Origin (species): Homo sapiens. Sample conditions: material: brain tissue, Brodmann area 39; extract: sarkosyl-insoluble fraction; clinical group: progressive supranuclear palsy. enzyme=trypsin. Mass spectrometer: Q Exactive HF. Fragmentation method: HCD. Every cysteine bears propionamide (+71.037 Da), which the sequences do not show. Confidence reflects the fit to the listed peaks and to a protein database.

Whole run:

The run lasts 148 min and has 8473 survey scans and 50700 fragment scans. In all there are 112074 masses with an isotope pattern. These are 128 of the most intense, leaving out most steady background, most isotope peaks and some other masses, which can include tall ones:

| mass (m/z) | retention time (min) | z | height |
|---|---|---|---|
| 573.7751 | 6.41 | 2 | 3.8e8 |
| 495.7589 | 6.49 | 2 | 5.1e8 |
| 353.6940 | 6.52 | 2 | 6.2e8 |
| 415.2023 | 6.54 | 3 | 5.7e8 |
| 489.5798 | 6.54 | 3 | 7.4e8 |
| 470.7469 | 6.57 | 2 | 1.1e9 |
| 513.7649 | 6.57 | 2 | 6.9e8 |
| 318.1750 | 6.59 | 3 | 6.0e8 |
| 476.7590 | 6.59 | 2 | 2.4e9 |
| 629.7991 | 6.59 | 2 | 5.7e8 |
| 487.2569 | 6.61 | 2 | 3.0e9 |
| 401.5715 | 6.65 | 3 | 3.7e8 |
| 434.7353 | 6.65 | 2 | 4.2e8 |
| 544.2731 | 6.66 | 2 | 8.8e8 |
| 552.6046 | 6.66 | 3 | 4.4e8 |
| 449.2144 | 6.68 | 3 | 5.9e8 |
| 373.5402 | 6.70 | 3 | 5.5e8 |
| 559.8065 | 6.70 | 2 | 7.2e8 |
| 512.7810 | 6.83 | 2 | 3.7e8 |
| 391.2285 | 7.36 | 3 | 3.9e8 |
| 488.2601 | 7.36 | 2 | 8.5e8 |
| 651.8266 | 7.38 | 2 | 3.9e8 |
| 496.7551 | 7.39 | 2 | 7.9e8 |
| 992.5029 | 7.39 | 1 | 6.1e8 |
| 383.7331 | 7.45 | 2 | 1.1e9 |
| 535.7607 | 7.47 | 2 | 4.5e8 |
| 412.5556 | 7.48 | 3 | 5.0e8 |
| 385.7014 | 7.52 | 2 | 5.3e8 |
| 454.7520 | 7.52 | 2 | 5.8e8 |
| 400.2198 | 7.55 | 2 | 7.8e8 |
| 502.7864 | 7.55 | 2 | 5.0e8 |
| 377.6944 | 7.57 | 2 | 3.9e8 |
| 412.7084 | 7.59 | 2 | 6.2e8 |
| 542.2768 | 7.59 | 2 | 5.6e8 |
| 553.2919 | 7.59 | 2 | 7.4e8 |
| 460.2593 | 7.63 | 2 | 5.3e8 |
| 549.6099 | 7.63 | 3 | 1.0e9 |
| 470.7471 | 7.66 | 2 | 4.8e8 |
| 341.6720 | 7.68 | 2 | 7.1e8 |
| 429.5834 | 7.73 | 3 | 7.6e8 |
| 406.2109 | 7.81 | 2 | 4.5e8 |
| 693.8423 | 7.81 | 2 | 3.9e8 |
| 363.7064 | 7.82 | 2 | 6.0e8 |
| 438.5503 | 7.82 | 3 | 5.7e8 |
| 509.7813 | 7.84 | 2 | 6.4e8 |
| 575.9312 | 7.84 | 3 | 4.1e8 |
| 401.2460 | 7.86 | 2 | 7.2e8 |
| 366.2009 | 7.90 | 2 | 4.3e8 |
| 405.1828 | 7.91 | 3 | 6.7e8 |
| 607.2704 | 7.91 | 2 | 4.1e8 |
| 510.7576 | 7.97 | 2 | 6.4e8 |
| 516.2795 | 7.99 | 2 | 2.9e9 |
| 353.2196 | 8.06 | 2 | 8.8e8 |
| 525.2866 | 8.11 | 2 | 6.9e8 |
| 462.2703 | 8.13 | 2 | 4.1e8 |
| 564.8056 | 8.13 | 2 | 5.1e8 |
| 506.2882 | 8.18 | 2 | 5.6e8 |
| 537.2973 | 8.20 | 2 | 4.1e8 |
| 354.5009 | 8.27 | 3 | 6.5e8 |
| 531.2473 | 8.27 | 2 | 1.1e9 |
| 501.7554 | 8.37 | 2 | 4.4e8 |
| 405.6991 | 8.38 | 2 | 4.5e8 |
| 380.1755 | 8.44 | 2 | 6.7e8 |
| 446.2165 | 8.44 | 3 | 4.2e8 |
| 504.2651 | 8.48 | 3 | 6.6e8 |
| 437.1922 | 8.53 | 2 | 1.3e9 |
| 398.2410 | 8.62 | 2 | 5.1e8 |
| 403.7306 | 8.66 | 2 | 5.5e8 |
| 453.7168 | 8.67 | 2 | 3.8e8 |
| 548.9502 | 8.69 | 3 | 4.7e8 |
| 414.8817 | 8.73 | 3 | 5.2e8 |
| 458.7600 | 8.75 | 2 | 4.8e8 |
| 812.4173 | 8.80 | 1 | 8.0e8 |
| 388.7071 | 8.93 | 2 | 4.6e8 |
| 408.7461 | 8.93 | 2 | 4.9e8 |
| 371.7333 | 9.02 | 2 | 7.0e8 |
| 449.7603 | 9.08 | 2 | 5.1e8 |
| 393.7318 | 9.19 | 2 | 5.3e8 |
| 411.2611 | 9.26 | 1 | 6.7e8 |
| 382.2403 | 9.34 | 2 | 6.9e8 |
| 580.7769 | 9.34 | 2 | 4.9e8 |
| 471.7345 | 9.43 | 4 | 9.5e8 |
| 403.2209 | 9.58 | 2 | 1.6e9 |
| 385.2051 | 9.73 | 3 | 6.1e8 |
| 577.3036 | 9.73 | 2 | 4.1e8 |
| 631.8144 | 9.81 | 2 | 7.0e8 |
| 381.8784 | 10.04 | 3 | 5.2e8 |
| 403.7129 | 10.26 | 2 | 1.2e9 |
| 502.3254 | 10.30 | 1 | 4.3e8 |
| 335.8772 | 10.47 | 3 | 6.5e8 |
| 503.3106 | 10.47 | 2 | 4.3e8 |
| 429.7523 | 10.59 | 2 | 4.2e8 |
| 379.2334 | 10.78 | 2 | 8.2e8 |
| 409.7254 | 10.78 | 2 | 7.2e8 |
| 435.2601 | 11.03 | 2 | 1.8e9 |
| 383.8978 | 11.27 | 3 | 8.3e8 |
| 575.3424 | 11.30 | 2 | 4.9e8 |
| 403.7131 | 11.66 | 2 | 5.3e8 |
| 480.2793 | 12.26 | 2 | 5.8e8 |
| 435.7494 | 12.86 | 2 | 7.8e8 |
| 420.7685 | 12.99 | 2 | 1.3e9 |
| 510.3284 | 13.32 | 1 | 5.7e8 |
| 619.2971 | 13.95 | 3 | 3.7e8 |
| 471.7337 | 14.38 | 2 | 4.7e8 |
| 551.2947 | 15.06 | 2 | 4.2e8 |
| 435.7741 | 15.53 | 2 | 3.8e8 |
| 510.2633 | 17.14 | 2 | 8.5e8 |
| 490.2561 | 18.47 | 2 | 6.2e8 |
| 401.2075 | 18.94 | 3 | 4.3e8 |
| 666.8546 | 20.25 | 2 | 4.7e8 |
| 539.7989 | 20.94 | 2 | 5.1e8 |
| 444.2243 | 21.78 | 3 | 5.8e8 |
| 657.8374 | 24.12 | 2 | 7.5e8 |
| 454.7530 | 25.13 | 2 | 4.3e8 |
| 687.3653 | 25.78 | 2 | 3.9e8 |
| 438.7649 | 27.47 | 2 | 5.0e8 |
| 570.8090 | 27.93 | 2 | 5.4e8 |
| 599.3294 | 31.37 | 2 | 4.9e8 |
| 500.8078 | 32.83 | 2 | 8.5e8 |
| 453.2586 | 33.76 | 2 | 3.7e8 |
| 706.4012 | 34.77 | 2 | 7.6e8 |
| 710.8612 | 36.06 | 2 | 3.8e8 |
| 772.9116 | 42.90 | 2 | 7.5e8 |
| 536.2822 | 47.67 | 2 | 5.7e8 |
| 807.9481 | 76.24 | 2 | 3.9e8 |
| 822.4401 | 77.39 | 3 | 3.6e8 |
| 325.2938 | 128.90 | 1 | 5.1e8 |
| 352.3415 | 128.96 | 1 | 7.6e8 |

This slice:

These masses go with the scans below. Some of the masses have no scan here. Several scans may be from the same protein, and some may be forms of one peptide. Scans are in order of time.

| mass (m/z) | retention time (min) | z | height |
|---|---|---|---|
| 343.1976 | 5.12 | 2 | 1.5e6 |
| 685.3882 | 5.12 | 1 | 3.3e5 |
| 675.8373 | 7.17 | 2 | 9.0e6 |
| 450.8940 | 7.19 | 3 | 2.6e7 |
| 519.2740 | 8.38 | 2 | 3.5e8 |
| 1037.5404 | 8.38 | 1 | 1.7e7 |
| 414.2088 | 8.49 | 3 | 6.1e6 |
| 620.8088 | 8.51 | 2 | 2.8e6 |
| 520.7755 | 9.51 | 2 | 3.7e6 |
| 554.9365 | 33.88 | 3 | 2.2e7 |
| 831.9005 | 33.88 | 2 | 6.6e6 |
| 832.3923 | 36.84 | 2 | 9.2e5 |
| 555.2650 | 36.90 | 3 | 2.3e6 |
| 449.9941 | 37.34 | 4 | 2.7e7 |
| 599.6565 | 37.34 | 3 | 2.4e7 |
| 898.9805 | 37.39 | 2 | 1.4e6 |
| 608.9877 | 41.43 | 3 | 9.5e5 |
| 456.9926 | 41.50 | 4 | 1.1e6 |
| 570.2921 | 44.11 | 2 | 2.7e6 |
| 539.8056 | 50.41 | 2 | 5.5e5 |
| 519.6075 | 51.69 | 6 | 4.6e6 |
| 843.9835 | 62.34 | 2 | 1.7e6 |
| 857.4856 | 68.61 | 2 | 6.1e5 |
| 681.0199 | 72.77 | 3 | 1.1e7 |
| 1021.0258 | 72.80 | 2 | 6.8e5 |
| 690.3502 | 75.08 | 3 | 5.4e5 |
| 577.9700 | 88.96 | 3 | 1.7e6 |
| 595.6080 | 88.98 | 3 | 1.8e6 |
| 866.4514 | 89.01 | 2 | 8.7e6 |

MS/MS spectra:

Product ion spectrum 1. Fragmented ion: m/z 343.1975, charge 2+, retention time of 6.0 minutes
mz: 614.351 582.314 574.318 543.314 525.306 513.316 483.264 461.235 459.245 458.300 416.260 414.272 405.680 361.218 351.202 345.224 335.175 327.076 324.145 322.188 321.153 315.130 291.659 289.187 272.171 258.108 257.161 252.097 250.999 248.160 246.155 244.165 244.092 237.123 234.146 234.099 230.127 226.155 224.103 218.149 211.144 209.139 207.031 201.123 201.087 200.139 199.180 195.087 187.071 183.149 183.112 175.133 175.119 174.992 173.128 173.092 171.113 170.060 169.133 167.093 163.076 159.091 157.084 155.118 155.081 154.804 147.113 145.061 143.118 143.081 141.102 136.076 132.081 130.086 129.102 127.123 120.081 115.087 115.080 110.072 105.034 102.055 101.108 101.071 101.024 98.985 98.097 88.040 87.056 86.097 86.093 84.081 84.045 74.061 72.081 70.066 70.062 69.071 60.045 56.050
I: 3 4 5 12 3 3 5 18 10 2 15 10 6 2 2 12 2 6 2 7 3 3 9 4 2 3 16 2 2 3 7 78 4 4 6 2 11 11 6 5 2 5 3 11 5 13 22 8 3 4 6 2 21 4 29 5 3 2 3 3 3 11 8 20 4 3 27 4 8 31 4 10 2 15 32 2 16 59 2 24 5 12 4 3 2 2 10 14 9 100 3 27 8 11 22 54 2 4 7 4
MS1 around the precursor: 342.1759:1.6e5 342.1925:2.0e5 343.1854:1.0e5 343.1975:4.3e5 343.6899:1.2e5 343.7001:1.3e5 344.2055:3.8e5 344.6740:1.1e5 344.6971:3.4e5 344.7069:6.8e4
Ion assignments: immonium P at 70.066, immonium E-H2O at 84.045, immonium K-NH3 at 84.081, immonium L/I at 86.097, immonium K at 101.108, immonium E at 102.055, a_2 at 115.087, y_1-H2O at 129.102, y_1-NH3 at 130.086, b_2 at 143.081, y_1 at 147.113, y_2-H2O at 226.155, y_2 at 244.165, internal AEG at 258.108, y_4 at 414.272, y_5-H2O at 525.306, y_5 at 543.314, y_6 at 614.351
Leading candidate: AAEGIPK
ID confidence: 98%
From: Collagen alpha-3(VI) chain (COL6A3, P12111)

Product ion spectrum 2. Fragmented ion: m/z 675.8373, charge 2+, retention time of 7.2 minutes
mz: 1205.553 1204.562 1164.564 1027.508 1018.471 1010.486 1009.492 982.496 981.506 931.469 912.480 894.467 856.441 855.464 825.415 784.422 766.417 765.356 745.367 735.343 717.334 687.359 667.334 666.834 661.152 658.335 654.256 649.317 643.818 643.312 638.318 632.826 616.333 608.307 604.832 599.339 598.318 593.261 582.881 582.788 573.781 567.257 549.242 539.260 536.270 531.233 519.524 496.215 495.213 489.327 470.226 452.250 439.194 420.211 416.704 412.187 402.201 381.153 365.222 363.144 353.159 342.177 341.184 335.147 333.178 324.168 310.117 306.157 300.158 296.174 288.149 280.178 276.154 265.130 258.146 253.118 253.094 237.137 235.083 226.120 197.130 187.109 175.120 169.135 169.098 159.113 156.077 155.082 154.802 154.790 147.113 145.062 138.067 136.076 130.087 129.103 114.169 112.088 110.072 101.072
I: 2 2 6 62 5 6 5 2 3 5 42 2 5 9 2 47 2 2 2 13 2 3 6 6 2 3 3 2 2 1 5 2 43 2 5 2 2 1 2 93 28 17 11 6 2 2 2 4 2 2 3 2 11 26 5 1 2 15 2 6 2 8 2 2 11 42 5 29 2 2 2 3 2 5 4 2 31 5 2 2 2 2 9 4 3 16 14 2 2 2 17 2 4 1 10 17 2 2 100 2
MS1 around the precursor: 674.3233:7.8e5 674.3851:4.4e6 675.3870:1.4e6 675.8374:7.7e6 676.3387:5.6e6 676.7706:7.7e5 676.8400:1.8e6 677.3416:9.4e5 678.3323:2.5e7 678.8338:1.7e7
Ion assignments: immonium H at 110.072, y_1-H2O at 129.103, y_1-NH3 at 130.087, internal SG at 145.062, y_1 at 147.113, a_2 at 159.113, b_2-H2O at 169.098, internal PV-CO at 169.135, b_2 at 187.109, internal PV at 197.130, internal GAP at 226.120, internal VH at 237.137, internal HN[+0.9840] at 253.094, y_2-H2O at 258.146, y_2 at 276.154, a_3 at 296.174, b_3-H2O at 306.157, internal HN[+0.9840]G at 310.117, b_3 at 324.168, y_3 at 333.178, internal PVSG at 341.184, internal PAPV at 365.222, internal HN[+0.9840]GA at 381.153, y_4-H2O at 402.201, b_9++ at 416.704, y_4 at 420.211, b_4 at 439.194, internal PAPVS at 452.250, internal PVSGE at 470.226, b_5 at 496.215, a_6 at 539.260, b_6-H2O at 549.242, b_6 at 567.257, y_12-H2O++ at 573.781, y_12++ at 582.788, y_6-H2O at 598.318, y_6 at 616.333, precursor-H2O++ at 666.834, precursor-H2O++ isotope at 667.334, b_8-H2O at 717.334, b_8 at 735.343, y_8-H2O at 766.417, y_8 at 784.422, y_9 at 855.464, y_10-H2O at 894.467, y_10 at 912.480, b_10 at 931.469, y_11-H2O at 1009.492, y_11-NH3 at 1010.486, y_11 at 1027.508, y_12 at 1164.564, b_13 at 1204.562
Leading candidate: SVHN[+0.9840]GAPAPVSGEK
ID confidence: 99%
From: Collagen alpha-3(VI) chain (COL6A3, P12111)

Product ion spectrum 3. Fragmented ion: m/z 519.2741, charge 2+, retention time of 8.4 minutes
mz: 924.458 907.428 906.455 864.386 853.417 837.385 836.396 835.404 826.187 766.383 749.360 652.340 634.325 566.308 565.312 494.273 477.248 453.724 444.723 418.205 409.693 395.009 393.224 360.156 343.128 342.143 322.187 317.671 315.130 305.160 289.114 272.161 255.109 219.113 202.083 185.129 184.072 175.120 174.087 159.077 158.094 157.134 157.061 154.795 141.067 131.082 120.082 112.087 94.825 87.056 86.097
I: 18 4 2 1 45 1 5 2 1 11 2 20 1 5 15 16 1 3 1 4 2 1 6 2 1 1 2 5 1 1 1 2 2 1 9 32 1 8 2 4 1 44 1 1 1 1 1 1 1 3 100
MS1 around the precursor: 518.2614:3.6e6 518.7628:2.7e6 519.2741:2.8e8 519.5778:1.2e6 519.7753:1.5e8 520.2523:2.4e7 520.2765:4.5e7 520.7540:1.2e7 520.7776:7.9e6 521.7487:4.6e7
Ion assignments: immonium L/I at 86.097, immonium N at 87.056, immonium R-NH3 at 112.087, immonium F at 120.082, internal AS-CO at 131.082, internal AS-H2O at 141.067, a_2 at 157.134, y_1-NH3 at 158.094, internal AS at 159.077, internal SN-CO at 174.087, y_1 at 175.120, internal SN-H2O at 184.072, b_2 at 185.129, internal SN at 202.083, internal AF at 219.113, b_3 at 272.161, internal SNS at 289.114, y_2-NH3 at 305.160, y_6-H2O++ at 317.671, y_2 at 322.187, y_3 at 393.224, y_8-H2O++ at 418.205, y_9-H2O++ at 453.724, y_4-NH3 at 477.248, y_4 at 494.273, y_5 at 565.312, y_6-H2O at 634.325, y_6 at 652.340, y_7-NH3 at 749.360, y_7 at 766.383, y_8-H2O at 835.404, y_8-NH3 at 836.396, y_8 at 853.417, y_9-H2O at 906.455, y_9-NH3 at 907.428, y_9 at 924.458
Leading candidate: IASNSATAFR
ID confidence: 99%
From: Collagen alpha-3(VI) chain (COL6A3, P12111)

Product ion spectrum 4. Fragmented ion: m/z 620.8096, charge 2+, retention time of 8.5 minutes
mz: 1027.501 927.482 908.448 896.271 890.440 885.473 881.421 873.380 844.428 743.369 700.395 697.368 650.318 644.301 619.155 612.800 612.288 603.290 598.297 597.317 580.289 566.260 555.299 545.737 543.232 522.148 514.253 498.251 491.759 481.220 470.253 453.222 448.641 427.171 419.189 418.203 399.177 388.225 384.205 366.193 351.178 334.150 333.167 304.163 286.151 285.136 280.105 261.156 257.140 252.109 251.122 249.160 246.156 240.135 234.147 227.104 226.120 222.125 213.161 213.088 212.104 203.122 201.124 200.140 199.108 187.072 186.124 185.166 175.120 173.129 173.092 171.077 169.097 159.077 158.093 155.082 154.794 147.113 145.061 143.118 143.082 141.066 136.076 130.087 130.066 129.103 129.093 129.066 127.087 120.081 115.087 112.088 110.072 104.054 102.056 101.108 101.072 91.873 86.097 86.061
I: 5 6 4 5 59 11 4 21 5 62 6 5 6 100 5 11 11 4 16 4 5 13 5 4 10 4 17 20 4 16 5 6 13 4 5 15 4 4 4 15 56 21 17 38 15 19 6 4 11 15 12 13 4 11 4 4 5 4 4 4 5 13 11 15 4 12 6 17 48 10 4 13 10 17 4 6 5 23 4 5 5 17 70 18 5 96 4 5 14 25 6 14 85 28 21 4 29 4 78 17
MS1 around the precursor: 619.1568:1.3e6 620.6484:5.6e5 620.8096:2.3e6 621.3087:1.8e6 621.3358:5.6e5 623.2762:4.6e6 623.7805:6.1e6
Ion assignments: immonium E at 102.056, immonium H at 110.072, immonium R-NH3 at 112.088, immonium F at 120.081, y_1-NH3 at 158.093, y_1 at 175.120, a_2 at 186.124, b_3-H2O at 333.167, b_3-NH3 at 334.150, b_3 at 351.178, internal HFV at 384.205, internal NHF at 399.177, y_4 at 418.203, a_4 at 470.253, b_4-NH3 at 481.220, b_4 at 498.251, y_9++ at 514.253, b_5-NH3 at 580.289, b_5 at 597.317, y_6 at 644.301, y_7 at 743.369, y_8 at 890.440, y_9 at 1027.501
Leading candidate: VNHFVPEAGS[+27.9949]R
ID confidence: 85%
From: Collagen alpha-3(VI) chain (COL6A3, P12111)

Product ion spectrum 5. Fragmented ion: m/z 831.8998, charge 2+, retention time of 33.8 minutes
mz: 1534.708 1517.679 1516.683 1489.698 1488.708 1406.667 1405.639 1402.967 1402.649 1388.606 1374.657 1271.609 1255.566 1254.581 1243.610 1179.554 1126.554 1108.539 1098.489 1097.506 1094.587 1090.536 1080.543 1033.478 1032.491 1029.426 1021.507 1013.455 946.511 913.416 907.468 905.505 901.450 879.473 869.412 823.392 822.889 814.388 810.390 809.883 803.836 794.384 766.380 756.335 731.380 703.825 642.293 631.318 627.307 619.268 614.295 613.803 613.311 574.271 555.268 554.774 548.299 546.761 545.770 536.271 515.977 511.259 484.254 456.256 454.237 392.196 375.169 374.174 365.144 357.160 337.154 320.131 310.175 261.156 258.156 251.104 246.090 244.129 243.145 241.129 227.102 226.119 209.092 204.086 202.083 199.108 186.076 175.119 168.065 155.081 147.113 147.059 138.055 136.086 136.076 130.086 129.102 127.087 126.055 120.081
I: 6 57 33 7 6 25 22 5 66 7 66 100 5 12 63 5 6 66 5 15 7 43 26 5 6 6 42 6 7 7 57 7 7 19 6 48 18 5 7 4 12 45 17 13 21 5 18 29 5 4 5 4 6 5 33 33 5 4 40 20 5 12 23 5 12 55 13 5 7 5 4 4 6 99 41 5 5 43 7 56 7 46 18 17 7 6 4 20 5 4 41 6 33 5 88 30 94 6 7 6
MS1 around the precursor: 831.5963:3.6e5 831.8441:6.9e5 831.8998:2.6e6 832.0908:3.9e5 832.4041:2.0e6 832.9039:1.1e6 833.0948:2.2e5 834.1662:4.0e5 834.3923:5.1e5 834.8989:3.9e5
Ion assignments: immonium F at 120.081, y_1-H2O at 129.102, y_1-NH3 at 130.086, immonium Y at 136.076, y_1 at 147.113, internal PE-CO at 199.108, internal NS at 202.083, internal PE-H2O at 209.092, internal PE at 227.102, b_2-NH3 at 241.129, y_2-H2O at 243.145, y_2-NH3 at 244.129, internal MN at 246.090, internal SY at 251.104, b_2 at 258.156, y_2 at 261.156, internal NSY at 365.144, internal PEF at 374.174, y_3-NH3 at 375.169, y_3 at 392.196, b_7++ at 454.237, a_4 at 456.256, b_4 at 484.254, b_8++ at 511.259, b_9-H2O++ at 545.770, b_9++ at 554.774, b_5-H2O at 613.311, b_5-NH3 at 614.295, b_10-H2O++ at 627.307, b_5 at 631.318, y_5 at 642.293, y_6 at 756.335, b_6 at 794.384, precursor-H2O++ at 822.889, precursor-NH3++ at 823.392, y_7 at 869.412, a_7 at 879.473, b_7 at 907.468, b_8 at 1021.507, y_8 at 1032.491, a_9 at 1080.543, b_9-H2O at 1090.536, b_9 at 1108.539, y_9 at 1179.554, a_10 at 1243.610, b_10-NH3 at 1254.581, b_10 at 1271.609, a_11 at 1374.657, y_11-NH3 at 1388.606, b_11 at 1402.649, y_11 at 1405.639, b_12 at 1516.683, b_12 isotope at 1517.679
Leading candidate: TRPEFYLNSYMNK
ID confidence: 99%
From: Collagen alpha-3(VI) chain (COL6A3, P12111)

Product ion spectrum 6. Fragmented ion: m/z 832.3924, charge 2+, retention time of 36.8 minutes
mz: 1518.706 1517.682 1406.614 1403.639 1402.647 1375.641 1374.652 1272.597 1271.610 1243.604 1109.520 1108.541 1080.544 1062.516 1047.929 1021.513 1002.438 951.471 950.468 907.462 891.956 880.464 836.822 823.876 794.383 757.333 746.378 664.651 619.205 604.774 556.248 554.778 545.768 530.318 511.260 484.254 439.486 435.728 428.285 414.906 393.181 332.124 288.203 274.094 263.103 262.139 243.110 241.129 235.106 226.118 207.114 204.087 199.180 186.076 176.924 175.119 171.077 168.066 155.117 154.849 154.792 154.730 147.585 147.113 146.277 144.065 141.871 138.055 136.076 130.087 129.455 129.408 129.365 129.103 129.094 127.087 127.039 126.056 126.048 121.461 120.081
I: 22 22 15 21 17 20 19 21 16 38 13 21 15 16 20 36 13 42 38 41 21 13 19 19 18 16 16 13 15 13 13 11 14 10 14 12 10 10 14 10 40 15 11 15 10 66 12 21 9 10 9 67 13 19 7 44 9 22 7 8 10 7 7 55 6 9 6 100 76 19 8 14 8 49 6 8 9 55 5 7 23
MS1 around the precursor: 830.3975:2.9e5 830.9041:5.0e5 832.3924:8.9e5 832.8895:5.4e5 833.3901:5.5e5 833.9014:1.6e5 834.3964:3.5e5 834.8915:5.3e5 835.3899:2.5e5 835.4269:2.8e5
Compared with scan 5, this peptide measures about 0.99 Da heavier. Recurring here: that scan's b_7, b_8, b_8++, b_9, b_9++, b_10, b_11 and y_1. Moved by the same mass: that scan's b_12 to 1517.682, y_2 to 262.139, y_3 to 393.181, y_6 to 757.333, y_11 to 1406.614.
Ion assignments: immonium F at 120.081, y_1-H2O at 129.103, y_1-NH3 at 130.087, immonium Y at 136.076, y_1 at 147.113, b_2-NH3 at 241.129, y_2 at 262.139, y_3 at 393.181, b_4 at 484.254, b_8++ at 511.260, b_9-H2O++ at 545.768, b_9++ at 554.778, y_4 at 556.248, y_6 at 757.333, b_6 at 794.383, precursor-NH3++ at 823.876, b_7 at 907.462, b_8 at 1021.513, a_9 at 1080.544, b_9 at 1108.541, b_10 at 1271.610, a_11 at 1374.652, b_11 at 1402.647, b_11 isotope at 1403.639, y_11 at 1406.614, b_12 at 1517.682
Leading candidate: TRPEFYLNSYMN[+0.9840]K
ID confidence: 99%
From: Collagen alpha-3(VI) chain (COL6A3, P12111)

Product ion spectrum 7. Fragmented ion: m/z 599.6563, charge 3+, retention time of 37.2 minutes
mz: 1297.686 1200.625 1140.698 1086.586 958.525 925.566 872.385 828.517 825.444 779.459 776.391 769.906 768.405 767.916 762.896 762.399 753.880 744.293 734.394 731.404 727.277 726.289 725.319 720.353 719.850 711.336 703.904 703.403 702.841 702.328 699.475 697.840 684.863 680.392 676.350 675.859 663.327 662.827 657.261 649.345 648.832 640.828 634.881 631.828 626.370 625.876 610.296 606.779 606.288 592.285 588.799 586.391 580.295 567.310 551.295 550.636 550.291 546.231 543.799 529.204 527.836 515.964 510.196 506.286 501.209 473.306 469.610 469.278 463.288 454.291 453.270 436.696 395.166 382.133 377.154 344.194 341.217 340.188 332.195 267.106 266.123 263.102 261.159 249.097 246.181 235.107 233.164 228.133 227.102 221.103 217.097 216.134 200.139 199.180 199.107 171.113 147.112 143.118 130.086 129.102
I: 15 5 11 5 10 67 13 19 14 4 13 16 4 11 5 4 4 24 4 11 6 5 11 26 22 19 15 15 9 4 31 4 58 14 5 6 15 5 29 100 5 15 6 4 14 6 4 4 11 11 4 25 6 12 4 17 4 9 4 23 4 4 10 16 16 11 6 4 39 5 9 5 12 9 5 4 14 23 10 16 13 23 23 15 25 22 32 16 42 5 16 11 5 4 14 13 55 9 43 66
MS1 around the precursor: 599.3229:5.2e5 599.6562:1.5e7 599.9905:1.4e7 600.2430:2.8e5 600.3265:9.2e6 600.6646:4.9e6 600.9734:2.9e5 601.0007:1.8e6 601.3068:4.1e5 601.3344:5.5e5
Ion assignments: y_1-H2O at 129.102, y_1-NH3 at 130.086, y_1 at 147.112, a_2 at 235.107, y_2 at 246.181, b_2 at 263.102, internal PEI at 340.188, internal ILN at 341.217, internal QSK at 344.194, internal EHQ-H2O at 377.154, internal DEH at 382.133, internal EHQ at 395.166, b_7++ at 436.696, internal PEIL at 453.270, y_8++ at 463.288, y_12+++ at 469.278, y_12+++ isotope at 469.610, y_4 at 473.306, a_4 at 501.209, internal DEHQ at 510.196, b_4 at 529.204, y_14+++ at 550.636, internal PEILN at 567.310, y_5 at 586.391, b_10++ at 606.288, y_11-H2O++ at 625.876, y_11-NH3++ at 626.370, y_11++ at 634.881, b_5 at 657.261, b_11++ at 662.827, internal PEILNL at 680.392, y_6 at 699.475, b_12-NH3++ at 711.336, b_12++ at 719.850, b_12++ isotope at 720.353, b_6-H2O at 726.289, b_6 at 744.293, b_13++ at 776.391, y_14++ at 825.444, y_7 at 828.517, b_7 at 872.385, y_8 at 925.566, y_10 at 1140.698
Leading candidate: FDEHQSKPEILNLVK
ID confidence: 99%
From: Collagen alpha-3(VI) chain (COL6A3, P12111)

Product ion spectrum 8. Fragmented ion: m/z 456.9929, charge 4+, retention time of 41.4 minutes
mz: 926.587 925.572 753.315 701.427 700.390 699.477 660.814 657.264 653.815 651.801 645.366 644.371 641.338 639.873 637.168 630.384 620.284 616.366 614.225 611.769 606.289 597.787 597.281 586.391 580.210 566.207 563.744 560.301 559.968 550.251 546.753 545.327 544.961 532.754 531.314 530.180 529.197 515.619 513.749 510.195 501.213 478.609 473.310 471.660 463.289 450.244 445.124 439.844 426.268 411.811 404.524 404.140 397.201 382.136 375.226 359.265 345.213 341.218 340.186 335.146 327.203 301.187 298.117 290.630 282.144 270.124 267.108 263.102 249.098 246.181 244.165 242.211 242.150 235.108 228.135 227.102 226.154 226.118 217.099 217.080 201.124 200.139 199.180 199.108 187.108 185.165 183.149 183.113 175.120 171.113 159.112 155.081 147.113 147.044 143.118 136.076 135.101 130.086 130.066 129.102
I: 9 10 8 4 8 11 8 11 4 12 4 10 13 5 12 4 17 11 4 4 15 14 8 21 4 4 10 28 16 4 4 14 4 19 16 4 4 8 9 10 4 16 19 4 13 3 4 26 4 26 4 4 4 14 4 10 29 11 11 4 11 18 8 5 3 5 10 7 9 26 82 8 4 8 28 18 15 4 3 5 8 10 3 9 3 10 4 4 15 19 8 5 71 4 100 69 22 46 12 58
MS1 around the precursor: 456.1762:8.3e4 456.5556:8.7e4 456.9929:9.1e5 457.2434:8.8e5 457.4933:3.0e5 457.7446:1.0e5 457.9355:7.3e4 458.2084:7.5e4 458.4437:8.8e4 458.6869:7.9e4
Relative to scan 7, the neutral mass is about 28.00 Da heavier. Shared peaks include that scan's b_5, y_1, y_2, y_4, y_5, y_6, y_8 and y_8++. Moved by the same mass, divided by the ion's charge: scan 7's b_10++ to 620.284, y_12+++ to 478.609, y_14+++ to 559.968.
Ion assignments: y_1-H2O at 129.102, y_1-NH3 at 130.086, y_1 at 147.113, a_2 at 235.108, y_2 at 246.181, b_2 at 263.102, internal NLV at 327.203, internal PEI at 340.186, internal ILN at 341.218, y_3 at 359.265, internal DEH at 382.136, y_8++ at 463.289, y_4 at 473.310, y_12+++ at 478.609, a_4 at 501.213, internal DEHQ at 510.195, b_4 at 529.197, y_14+++ at 559.968, y_14+++ isotope at 560.301, b_9++ at 563.744, y_5 at 586.391, b_10-NH3++ at 611.769, b_10++ at 620.284, y_11-H2O++ at 639.873, b_5 at 657.264, y_6 at 699.477, y_8 at 925.572
Leading candidate: FDEHQS[+27.9949]KPEILNLVK
ID confidence: 90%
From: Collagen alpha-3(VI) chain (COL6A3, P12111)

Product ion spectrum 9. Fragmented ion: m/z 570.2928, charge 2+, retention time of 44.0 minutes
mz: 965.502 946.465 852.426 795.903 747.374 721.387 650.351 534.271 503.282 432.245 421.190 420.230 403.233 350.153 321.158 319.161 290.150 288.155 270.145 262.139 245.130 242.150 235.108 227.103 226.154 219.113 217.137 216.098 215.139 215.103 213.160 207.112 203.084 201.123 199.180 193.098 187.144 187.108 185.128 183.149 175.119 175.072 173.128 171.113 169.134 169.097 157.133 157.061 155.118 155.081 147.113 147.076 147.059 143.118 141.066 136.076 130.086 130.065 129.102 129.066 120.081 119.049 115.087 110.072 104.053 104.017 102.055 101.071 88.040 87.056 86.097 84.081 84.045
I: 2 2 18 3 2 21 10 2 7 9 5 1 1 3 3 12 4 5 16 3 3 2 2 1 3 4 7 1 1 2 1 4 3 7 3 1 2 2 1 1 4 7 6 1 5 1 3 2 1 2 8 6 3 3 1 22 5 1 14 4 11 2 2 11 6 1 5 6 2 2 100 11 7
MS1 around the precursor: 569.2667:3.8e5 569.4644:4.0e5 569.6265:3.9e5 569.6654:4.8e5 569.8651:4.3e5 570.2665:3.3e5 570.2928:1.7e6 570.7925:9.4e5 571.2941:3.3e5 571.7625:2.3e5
Ion assignments: immonium K-NH3 at 84.081, immonium L/I at 86.097, immonium M at 104.053, immonium F at 120.081, y_1-H2O at 129.102, y_1-NH3 at 130.086, internal IG-CO at 143.118, a_2 at 147.076, y_1 at 147.113, b_2-H2O at 157.061, internal AI-CO at 157.133, internal IG at 171.113, internal SI-CO at 173.128, b_2 at 175.072, internal AI at 185.128, internal SI at 201.123, internal MA at 203.084, internal IM-CO at 217.137, internal AF at 219.113, internal AIG at 242.150, internal IM at 245.130, y_2 at 262.139, b_3-H2O at 270.145, b_3 at 288.155, internal AFA at 290.150, y_3 at 319.161, internal MAF at 350.153, internal AFAI at 403.233, internal MAFA at 421.190, y_4 at 432.245, y_5 at 503.282, y_6 at 650.351, y_7 at 721.387, y_8 at 852.426
Leading candidate: SSIMAFAIGN[+0.9840]K
ID confidence: 99%
From: Collagen alpha-3(VI) chain (COL6A3, P12111)

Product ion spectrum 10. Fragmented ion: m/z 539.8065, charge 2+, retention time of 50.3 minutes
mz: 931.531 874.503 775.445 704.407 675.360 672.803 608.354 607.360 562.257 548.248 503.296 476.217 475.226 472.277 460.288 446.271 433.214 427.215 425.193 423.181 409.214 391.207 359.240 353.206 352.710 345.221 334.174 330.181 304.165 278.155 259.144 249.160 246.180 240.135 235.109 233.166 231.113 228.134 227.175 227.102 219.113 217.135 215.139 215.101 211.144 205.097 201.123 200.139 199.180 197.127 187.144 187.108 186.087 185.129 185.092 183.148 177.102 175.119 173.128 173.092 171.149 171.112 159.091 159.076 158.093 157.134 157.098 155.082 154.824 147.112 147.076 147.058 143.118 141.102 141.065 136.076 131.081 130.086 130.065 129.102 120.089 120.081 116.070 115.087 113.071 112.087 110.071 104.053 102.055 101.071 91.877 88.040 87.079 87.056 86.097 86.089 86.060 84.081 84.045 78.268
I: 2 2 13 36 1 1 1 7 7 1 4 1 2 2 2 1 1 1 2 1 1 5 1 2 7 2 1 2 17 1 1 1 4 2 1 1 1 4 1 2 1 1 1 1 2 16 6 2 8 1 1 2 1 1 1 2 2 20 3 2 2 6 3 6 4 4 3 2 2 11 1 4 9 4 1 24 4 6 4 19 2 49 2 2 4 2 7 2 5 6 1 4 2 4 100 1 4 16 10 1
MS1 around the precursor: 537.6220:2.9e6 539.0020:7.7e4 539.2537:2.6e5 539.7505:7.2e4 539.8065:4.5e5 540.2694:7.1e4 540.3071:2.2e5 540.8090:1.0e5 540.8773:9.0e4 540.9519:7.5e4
Ion assignments: immonium L/I at 86.097, immonium R-NH3 at 112.087, immonium F at 120.081, internal GV-CO at 129.102, internal VA-CO at 143.118, internal GV at 157.098, internal IA-CO at 157.134, y_1-NH3 at 158.093, internal VA at 171.112, y_1 at 175.119, a_2 at 177.102, internal IA at 185.129, internal TI-CO at 187.144, internal TI-H2O at 197.127, b_2 at 205.097, internal TI at 215.139, internal GVA at 228.134, b_3 at 304.165, y_6++ at 352.710, y_3 at 359.240, y_4 at 460.288, y_5 at 607.360, y_6 at 704.407, y_7 at 775.445, y_8 at 874.503, y_9 at 931.531
Leading candidate: FGVAPFTIAR
ID confidence: 99%
From: Collagen alpha-3(VI) chain (COL6A3, P12111)

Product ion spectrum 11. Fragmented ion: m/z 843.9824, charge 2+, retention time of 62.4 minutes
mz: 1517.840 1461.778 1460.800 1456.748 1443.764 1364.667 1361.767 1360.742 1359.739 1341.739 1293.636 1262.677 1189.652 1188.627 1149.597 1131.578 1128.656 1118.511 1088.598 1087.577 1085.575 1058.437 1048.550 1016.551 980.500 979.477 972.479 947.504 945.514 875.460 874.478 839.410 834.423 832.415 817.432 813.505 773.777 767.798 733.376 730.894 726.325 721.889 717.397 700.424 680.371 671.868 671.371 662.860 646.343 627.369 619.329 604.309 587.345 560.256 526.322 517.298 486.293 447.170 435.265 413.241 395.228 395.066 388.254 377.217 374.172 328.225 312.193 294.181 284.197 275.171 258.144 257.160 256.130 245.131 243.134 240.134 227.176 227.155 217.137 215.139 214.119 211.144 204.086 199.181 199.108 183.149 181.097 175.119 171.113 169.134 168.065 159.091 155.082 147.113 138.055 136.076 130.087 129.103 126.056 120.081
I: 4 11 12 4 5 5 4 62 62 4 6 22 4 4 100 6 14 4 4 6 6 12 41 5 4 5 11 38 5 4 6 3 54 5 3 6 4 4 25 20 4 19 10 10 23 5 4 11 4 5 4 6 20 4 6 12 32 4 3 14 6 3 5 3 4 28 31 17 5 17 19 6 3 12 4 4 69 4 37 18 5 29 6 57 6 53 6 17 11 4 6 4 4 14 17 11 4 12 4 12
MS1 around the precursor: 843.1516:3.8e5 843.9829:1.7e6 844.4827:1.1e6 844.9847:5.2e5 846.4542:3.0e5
Ion assignments: y_1-H2O at 129.103, y_1-NH3 at 130.087, y_1 at 147.113, internal TP-CO at 171.113, internal TP-H2O at 181.097, internal PI-CO at 183.149, internal TP at 199.108, a_2 at 199.181, internal PI at 211.144, internal LT at 215.139, b_2 at 227.176, internal Q[+0.9840]I at 243.134, y_2-H2O at 257.160, y_2-NH3 at 258.144, y_2 at 275.171, internal LTP-H2O at 294.181, internal LTP at 312.193, b_3 at 328.225, y_3 at 388.254, internal TPIT at 413.241, internal TSEQ[+0.9840] at 447.170, y_4 at 517.298, internal PITTL at 526.322, internal PITTLT at 627.369, y_5 at 646.343, y_12-H2O++ at 671.371, y_12-NH3++ at 671.868, y_12++ at 680.371, y_13-H2O++ at 721.889, y_13++ at 730.894, y_6 at 733.376, y_7 at 834.423, y_8 at 947.504, y_9 at 1048.550, y_10-H2O at 1131.578, y_10 at 1149.597, y_11 at 1262.677, y_12-H2O at 1341.739, y_12 at 1359.739, y_12 isotope at 1360.742, y_13-NH3 at 1443.764, y_13 at 1460.800
Leading candidate: LLTPITTLTSEQ[+0.9840]IQK
ID confidence: 99%
From: Collagen alpha-3(VI) chain (COL6A3, P12111)

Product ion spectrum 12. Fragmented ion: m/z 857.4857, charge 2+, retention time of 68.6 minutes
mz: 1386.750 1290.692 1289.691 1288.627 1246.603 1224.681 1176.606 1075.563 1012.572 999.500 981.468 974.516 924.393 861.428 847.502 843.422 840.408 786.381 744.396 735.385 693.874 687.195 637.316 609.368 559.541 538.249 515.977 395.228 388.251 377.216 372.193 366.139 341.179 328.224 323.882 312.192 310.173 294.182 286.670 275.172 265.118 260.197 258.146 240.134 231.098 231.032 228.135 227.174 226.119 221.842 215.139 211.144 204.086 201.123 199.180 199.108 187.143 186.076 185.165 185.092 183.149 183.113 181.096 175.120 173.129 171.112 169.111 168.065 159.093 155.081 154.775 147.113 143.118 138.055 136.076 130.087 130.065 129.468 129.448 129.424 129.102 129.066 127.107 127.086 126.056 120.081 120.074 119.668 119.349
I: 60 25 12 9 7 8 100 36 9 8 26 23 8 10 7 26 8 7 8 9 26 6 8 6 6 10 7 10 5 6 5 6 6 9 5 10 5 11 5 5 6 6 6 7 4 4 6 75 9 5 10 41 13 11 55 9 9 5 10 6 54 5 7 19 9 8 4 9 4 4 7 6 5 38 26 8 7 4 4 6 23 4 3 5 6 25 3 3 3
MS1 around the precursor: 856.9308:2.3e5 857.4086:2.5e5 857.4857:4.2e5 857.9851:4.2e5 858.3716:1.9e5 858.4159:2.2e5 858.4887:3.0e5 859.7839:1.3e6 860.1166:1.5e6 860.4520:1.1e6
Against scan 11, this peptide measures about 27.01 Da heavier. Shared peaks include scan 11's b_2, b_3, y_1, y_2 and y_3. Moved by the same mass: scan 11's y_7 to 861.428, y_8 to 974.516, y_9 to 1075.563, y_10 to 1176.606, y_11 to 1289.691.
Ion assignments: y_1-H2O at 129.102, y_1-NH3 at 130.087, y_1 at 147.113, internal TP-CO at 171.112, internal TP-H2O at 181.096, internal PI-CO at 183.149, internal LT-CO at 187.143, internal TP at 199.108, a_2 at 199.180, internal PI at 211.144, internal LT at 215.139, b_2 at 227.174, y_2-NH3 at 258.146, y_2 at 275.172, internal LTP-H2O at 294.182, internal LTP at 312.192, b_3 at 328.224, y_3 at 388.251, y_12++ at 693.874, y_13-H2O++ at 735.385, y_13++ at 744.396, y_7-H2O at 843.422, y_7 at 861.428, y_8 at 974.516, y_9 at 1075.563, y_10 at 1176.606, y_11 at 1289.691, y_12 at 1386.750
Leading candidate: LLTPITTLTS[+27.9949]EQIQK
ID confidence: 60%
Other contenders: LLTPITTLT[+27.9949]SEQIQK, probability 25%
From: Collagen alpha-3(VI) chain (COL6A3, P12111)

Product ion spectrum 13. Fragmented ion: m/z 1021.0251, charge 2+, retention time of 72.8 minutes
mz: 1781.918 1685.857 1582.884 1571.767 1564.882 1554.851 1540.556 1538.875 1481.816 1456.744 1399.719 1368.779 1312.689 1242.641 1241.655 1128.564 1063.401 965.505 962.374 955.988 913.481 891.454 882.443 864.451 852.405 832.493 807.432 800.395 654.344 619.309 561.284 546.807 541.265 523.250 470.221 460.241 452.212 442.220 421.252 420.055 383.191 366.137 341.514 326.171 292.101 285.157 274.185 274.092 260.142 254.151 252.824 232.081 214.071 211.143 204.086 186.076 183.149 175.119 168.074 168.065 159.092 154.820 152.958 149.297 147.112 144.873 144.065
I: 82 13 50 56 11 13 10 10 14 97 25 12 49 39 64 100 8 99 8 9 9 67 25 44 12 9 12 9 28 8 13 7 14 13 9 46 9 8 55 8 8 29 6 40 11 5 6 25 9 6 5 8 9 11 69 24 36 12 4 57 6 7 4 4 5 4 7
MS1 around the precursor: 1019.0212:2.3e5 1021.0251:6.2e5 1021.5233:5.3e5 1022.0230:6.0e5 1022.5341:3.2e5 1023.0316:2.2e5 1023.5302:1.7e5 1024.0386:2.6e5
Ion assignments: y_1 at 175.119, internal PL-CO at 183.149, internal PL at 211.143, b_2 at 260.142, y_2 at 274.185, internal PLD at 326.171, internal PLDG at 383.191, y_3 at 421.252, internal PLDGS at 470.221, internal PLDGSA at 541.265, b_8 at 800.395, y_7 at 807.432, y_8 at 864.451, y_17-H2O++ at 882.443, y_17++ at 891.454, b_9 at 913.481, y_9 at 965.505, y_10 at 1128.564, y_11 at 1241.655, y_12 at 1312.689, y_13 at 1399.719, y_14 at 1456.744, y_15 at 1571.767, y_17 at 1781.918
Leading candidate: MKPLDGSALYTGSALDFVR
ID confidence: 99%
From: Collagen alpha-3(VI) chain (COL6A3, P12111)

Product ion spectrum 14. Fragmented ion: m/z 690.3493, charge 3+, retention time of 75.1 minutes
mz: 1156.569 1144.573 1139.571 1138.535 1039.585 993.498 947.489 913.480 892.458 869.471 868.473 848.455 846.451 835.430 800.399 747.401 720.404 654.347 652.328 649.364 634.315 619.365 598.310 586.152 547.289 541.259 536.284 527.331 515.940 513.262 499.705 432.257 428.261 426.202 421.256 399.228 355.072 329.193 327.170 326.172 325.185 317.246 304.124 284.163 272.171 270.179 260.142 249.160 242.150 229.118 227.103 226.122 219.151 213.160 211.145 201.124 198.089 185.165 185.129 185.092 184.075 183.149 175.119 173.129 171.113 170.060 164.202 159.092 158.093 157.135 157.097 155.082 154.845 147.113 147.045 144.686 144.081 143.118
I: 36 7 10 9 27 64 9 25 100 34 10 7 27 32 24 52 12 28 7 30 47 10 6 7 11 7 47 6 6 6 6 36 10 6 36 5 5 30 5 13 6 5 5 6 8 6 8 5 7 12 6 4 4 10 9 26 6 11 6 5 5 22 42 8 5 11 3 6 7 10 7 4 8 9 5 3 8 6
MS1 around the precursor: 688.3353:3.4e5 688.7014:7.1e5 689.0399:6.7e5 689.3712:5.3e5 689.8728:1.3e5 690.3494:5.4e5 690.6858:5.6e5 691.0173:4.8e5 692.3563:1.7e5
Relative to scan 13, this peptide measures about 27.99 Da heavier. The peaks in common include scan 13's b_2, b_8, b_9, y_1 and y_3. Shifted by that mass: scan 13's y_7 to 835.430, y_8 to 892.458, y_9 to 993.498, y_10 to 1156.569.
Ion assignments: internal AL-CO at 157.135, y_1-NH3 at 158.093, y_1 at 175.119, internal PL-CO at 183.149, internal AL at 185.129, internal LD-CO at 201.124, internal PL at 211.145, internal LD at 229.118, b_2 at 260.142, y_5++ at 325.185, internal PLD at 326.172, y_3 at 421.256, y_4 at 536.284, internal PLDGSA at 541.259, y_5 at 649.364, y_6 at 720.404, b_8 at 800.399, y_7 at 835.430, y_8 at 892.458, b_9 at 913.480, y_9 at 993.498, y_10-H2O at 1138.535, y_10 at 1156.569
Leading candidate: MKPLDGSALYTGS[+27.9949]ALDFVR
ID confidence: 90%
From: Collagen alpha-3(VI) chain (COL6A3, P12111)

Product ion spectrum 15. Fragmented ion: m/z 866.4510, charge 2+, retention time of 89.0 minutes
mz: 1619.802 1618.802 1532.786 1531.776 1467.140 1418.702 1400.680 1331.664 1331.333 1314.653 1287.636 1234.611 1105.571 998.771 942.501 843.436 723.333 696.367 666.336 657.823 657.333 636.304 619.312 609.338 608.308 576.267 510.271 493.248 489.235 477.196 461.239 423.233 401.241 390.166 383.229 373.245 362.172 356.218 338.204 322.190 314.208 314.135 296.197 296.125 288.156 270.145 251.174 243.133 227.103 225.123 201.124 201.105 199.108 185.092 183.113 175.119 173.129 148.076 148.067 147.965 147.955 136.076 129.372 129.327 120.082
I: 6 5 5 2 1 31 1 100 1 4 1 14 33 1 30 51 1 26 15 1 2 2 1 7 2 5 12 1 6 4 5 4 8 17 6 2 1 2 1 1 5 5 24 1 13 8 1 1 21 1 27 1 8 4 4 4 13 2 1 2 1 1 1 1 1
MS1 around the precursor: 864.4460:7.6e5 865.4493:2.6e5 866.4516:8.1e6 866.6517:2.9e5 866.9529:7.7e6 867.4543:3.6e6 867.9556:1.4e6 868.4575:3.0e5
Ion assignments: immonium F at 120.082, immonium Y at 136.076, a_2 at 173.129, y_1 at 175.119, b_2-H2O at 183.113, internal SP at 185.092, internal PE-CO at 199.108, b_2 at 201.124, internal PE at 227.103, internal SLS-H2O at 270.145, internal SLS at 288.156, internal SPE-H2O at 296.125, b_3-H2O at 296.197, internal SPE at 314.135, b_3 at 314.208, y_2 at 322.190, a_4 at 373.245, b_4-H2O at 383.229, internal PEY at 390.166, b_4 at 401.241, y_3 at 423.233, internal SPEY at 477.196, internal PEYV at 489.235, y_4-NH3 at 493.248, y_4 at 510.271, y_5 at 609.338, internal PEYVF at 636.304, y_11-H2O++ at 657.333, y_11-NH3++ at 657.823, y_11++ at 666.336, y_6 at 696.367, internal PEYVFS at 723.333, y_7 at 843.436, y_8 at 942.501, y_9 at 1105.571, y_10 at 1234.611, y_11-NH3 at 1314.653, y_11 at 1331.664, y_12-H2O at 1400.680, y_12 at 1418.702, y_13 at 1531.776, y_14 at 1618.802, y_14 isotope at 1619.802
Leading candidate: ISLSPEYVFSVSTFR
ID confidence: 99%
From: Collagen alpha-3(VI) chain (COL6A3, P12111)

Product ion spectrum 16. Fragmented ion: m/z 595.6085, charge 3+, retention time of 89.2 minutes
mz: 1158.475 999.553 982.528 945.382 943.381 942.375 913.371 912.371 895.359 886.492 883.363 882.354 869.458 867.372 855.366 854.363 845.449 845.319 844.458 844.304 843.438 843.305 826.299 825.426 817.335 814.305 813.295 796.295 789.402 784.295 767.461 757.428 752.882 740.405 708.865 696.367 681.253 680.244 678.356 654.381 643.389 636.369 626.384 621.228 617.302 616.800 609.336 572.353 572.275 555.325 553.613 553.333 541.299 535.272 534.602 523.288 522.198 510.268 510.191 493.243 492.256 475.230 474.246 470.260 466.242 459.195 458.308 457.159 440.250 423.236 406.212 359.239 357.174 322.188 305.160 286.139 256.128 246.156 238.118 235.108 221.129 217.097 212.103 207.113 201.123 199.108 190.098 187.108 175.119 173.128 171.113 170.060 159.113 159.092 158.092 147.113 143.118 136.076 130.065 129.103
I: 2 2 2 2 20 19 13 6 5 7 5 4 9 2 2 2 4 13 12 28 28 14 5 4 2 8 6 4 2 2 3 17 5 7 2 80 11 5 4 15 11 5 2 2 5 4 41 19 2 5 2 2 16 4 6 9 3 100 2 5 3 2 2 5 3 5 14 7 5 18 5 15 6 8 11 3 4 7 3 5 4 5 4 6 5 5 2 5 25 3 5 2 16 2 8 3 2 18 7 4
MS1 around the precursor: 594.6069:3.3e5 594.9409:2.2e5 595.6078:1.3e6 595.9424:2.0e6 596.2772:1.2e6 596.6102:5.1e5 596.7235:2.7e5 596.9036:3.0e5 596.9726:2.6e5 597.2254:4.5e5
Relative to scan 15, this peptide measures about 52.92 Da heavier. Shared peaks include that scan's b_2, y_1, y_2, y_3, y_4, y_5, y_6 and y_7.
Ion assignments: immonium Y at 136.076, y_1-NH3 at 158.092, internal SV-CO at 159.113, a_2 at 173.128, y_1 at 175.119, internal SV at 187.108, b_2 at 201.123, internal FS-CO at 207.113, internal FS-H2O at 217.097, internal FS at 235.108, y_2-NH3 at 305.160, y_2 at 322.188, y_3-NH3 at 406.212, y_3 at 423.236, y_4-H2O at 492.256, y_4-NH3 at 493.243, y_4 at 510.268, y_5 at 609.336, y_6-H2O at 678.356, b_6 at 680.244, y_6 at 696.367, y_7-H2O at 825.426, b_7 at 843.305, y_7 at 843.438, b_8 at 942.375, b_8 isotope at 943.381, b_10-H2O at 1158.475
Leading candidate: ISLSPEYVFSVSTFR, carrying an iron(III) ion in place of three protons (+52.911 Da) at an undetermined site
ID confidence: 90%
From: Collagen alpha-3(VI) chain (COL6A3, P12111)

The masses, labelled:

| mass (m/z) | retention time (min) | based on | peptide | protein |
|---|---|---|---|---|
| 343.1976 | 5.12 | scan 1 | AAEGIPK | COL6A3 |
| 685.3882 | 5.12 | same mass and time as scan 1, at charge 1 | AAEGIPK | COL6A3 |
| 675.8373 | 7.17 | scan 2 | SVHN[+0.9840]GAPAPVSGEK | COL6A3 |
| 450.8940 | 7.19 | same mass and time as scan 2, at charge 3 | SVHN[+0.9840]GAPAPVSGEK | COL6A3 |
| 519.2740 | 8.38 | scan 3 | IASNSATAFR | COL6A3 |
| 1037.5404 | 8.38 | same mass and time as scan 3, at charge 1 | IASNSATAFR | COL6A3 |
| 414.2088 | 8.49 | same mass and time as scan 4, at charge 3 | VNHFVPEAGS[+27.9949]R | COL6A3 |
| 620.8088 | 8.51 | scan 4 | VNHFVPEAGS[+27.9949]R | COL6A3 |
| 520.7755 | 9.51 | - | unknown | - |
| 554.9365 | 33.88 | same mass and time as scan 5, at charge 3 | TRPEFYLNSYMNK | COL6A3 |
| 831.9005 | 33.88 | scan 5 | TRPEFYLNSYMNK | COL6A3 |
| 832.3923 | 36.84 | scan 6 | TRPEFYLNSYMN[+0.9840]K | COL6A3 |
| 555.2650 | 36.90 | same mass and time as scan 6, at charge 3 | TRPEFYLNSYMN[+0.9840]K | COL6A3 |
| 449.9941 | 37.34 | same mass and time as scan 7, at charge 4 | FDEHQSKPEILNLVK | COL6A3 |
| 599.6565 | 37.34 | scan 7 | FDEHQSKPEILNLVK | COL6A3 |
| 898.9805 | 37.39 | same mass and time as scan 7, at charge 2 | FDEHQSKPEILNLVK | COL6A3 |
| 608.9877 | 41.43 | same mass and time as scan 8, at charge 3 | FDEHQS[+27.9949]KPEILNLVK | COL6A3 |
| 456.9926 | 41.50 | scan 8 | FDEHQS[+27.9949]KPEILNLVK | COL6A3 |
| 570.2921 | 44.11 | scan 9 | SSIMAFAIGN[+0.9840]K | COL6A3 |
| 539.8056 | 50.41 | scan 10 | FGVAPFTIAR | COL6A3 |
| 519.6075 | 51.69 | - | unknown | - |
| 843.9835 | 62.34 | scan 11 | LLTPITTLTSEQ[+0.9840]IQK | COL6A3 |
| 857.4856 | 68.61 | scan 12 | LLTPITTLTS[+27.9949]EQIQK (site uncertain) | COL6A3 |
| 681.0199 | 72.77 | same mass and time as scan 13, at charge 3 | MKPLDGSALYTGSALDFVR | COL6A3 |
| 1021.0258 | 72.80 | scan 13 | MKPLDGSALYTGSALDFVR | COL6A3 |
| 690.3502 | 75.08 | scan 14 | MKPLDGSALYTGS[+27.9949]ALDFVR | COL6A3 |
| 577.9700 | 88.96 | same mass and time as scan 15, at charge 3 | ISLSPEYVFSVSTFR | COL6A3 |
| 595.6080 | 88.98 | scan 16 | ISLSPEYVFSVSTFR and an iron(III) ion in place of three protons (+52.911 Da), position not fixed by the fragments | COL6A3 |
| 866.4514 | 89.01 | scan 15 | ISLSPEYVFSVSTFR | COL6A3 |

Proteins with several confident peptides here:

- Scans 1, 2, 3, 4, 5, 6, 7, 8, 9, 10, 11, 12, 13, 14, 15 and 16: 11 peptides of Collagen alpha-3(VI) chain (COL6A3, P12111). These scans cover residues 515-533, 545-551, 575-585, 890-904, 1015-1028, 1076-1088, 1362-1371, 1381-1395, 1404-1418, 1728-1738 and 1789-1798 of its 3177 residues.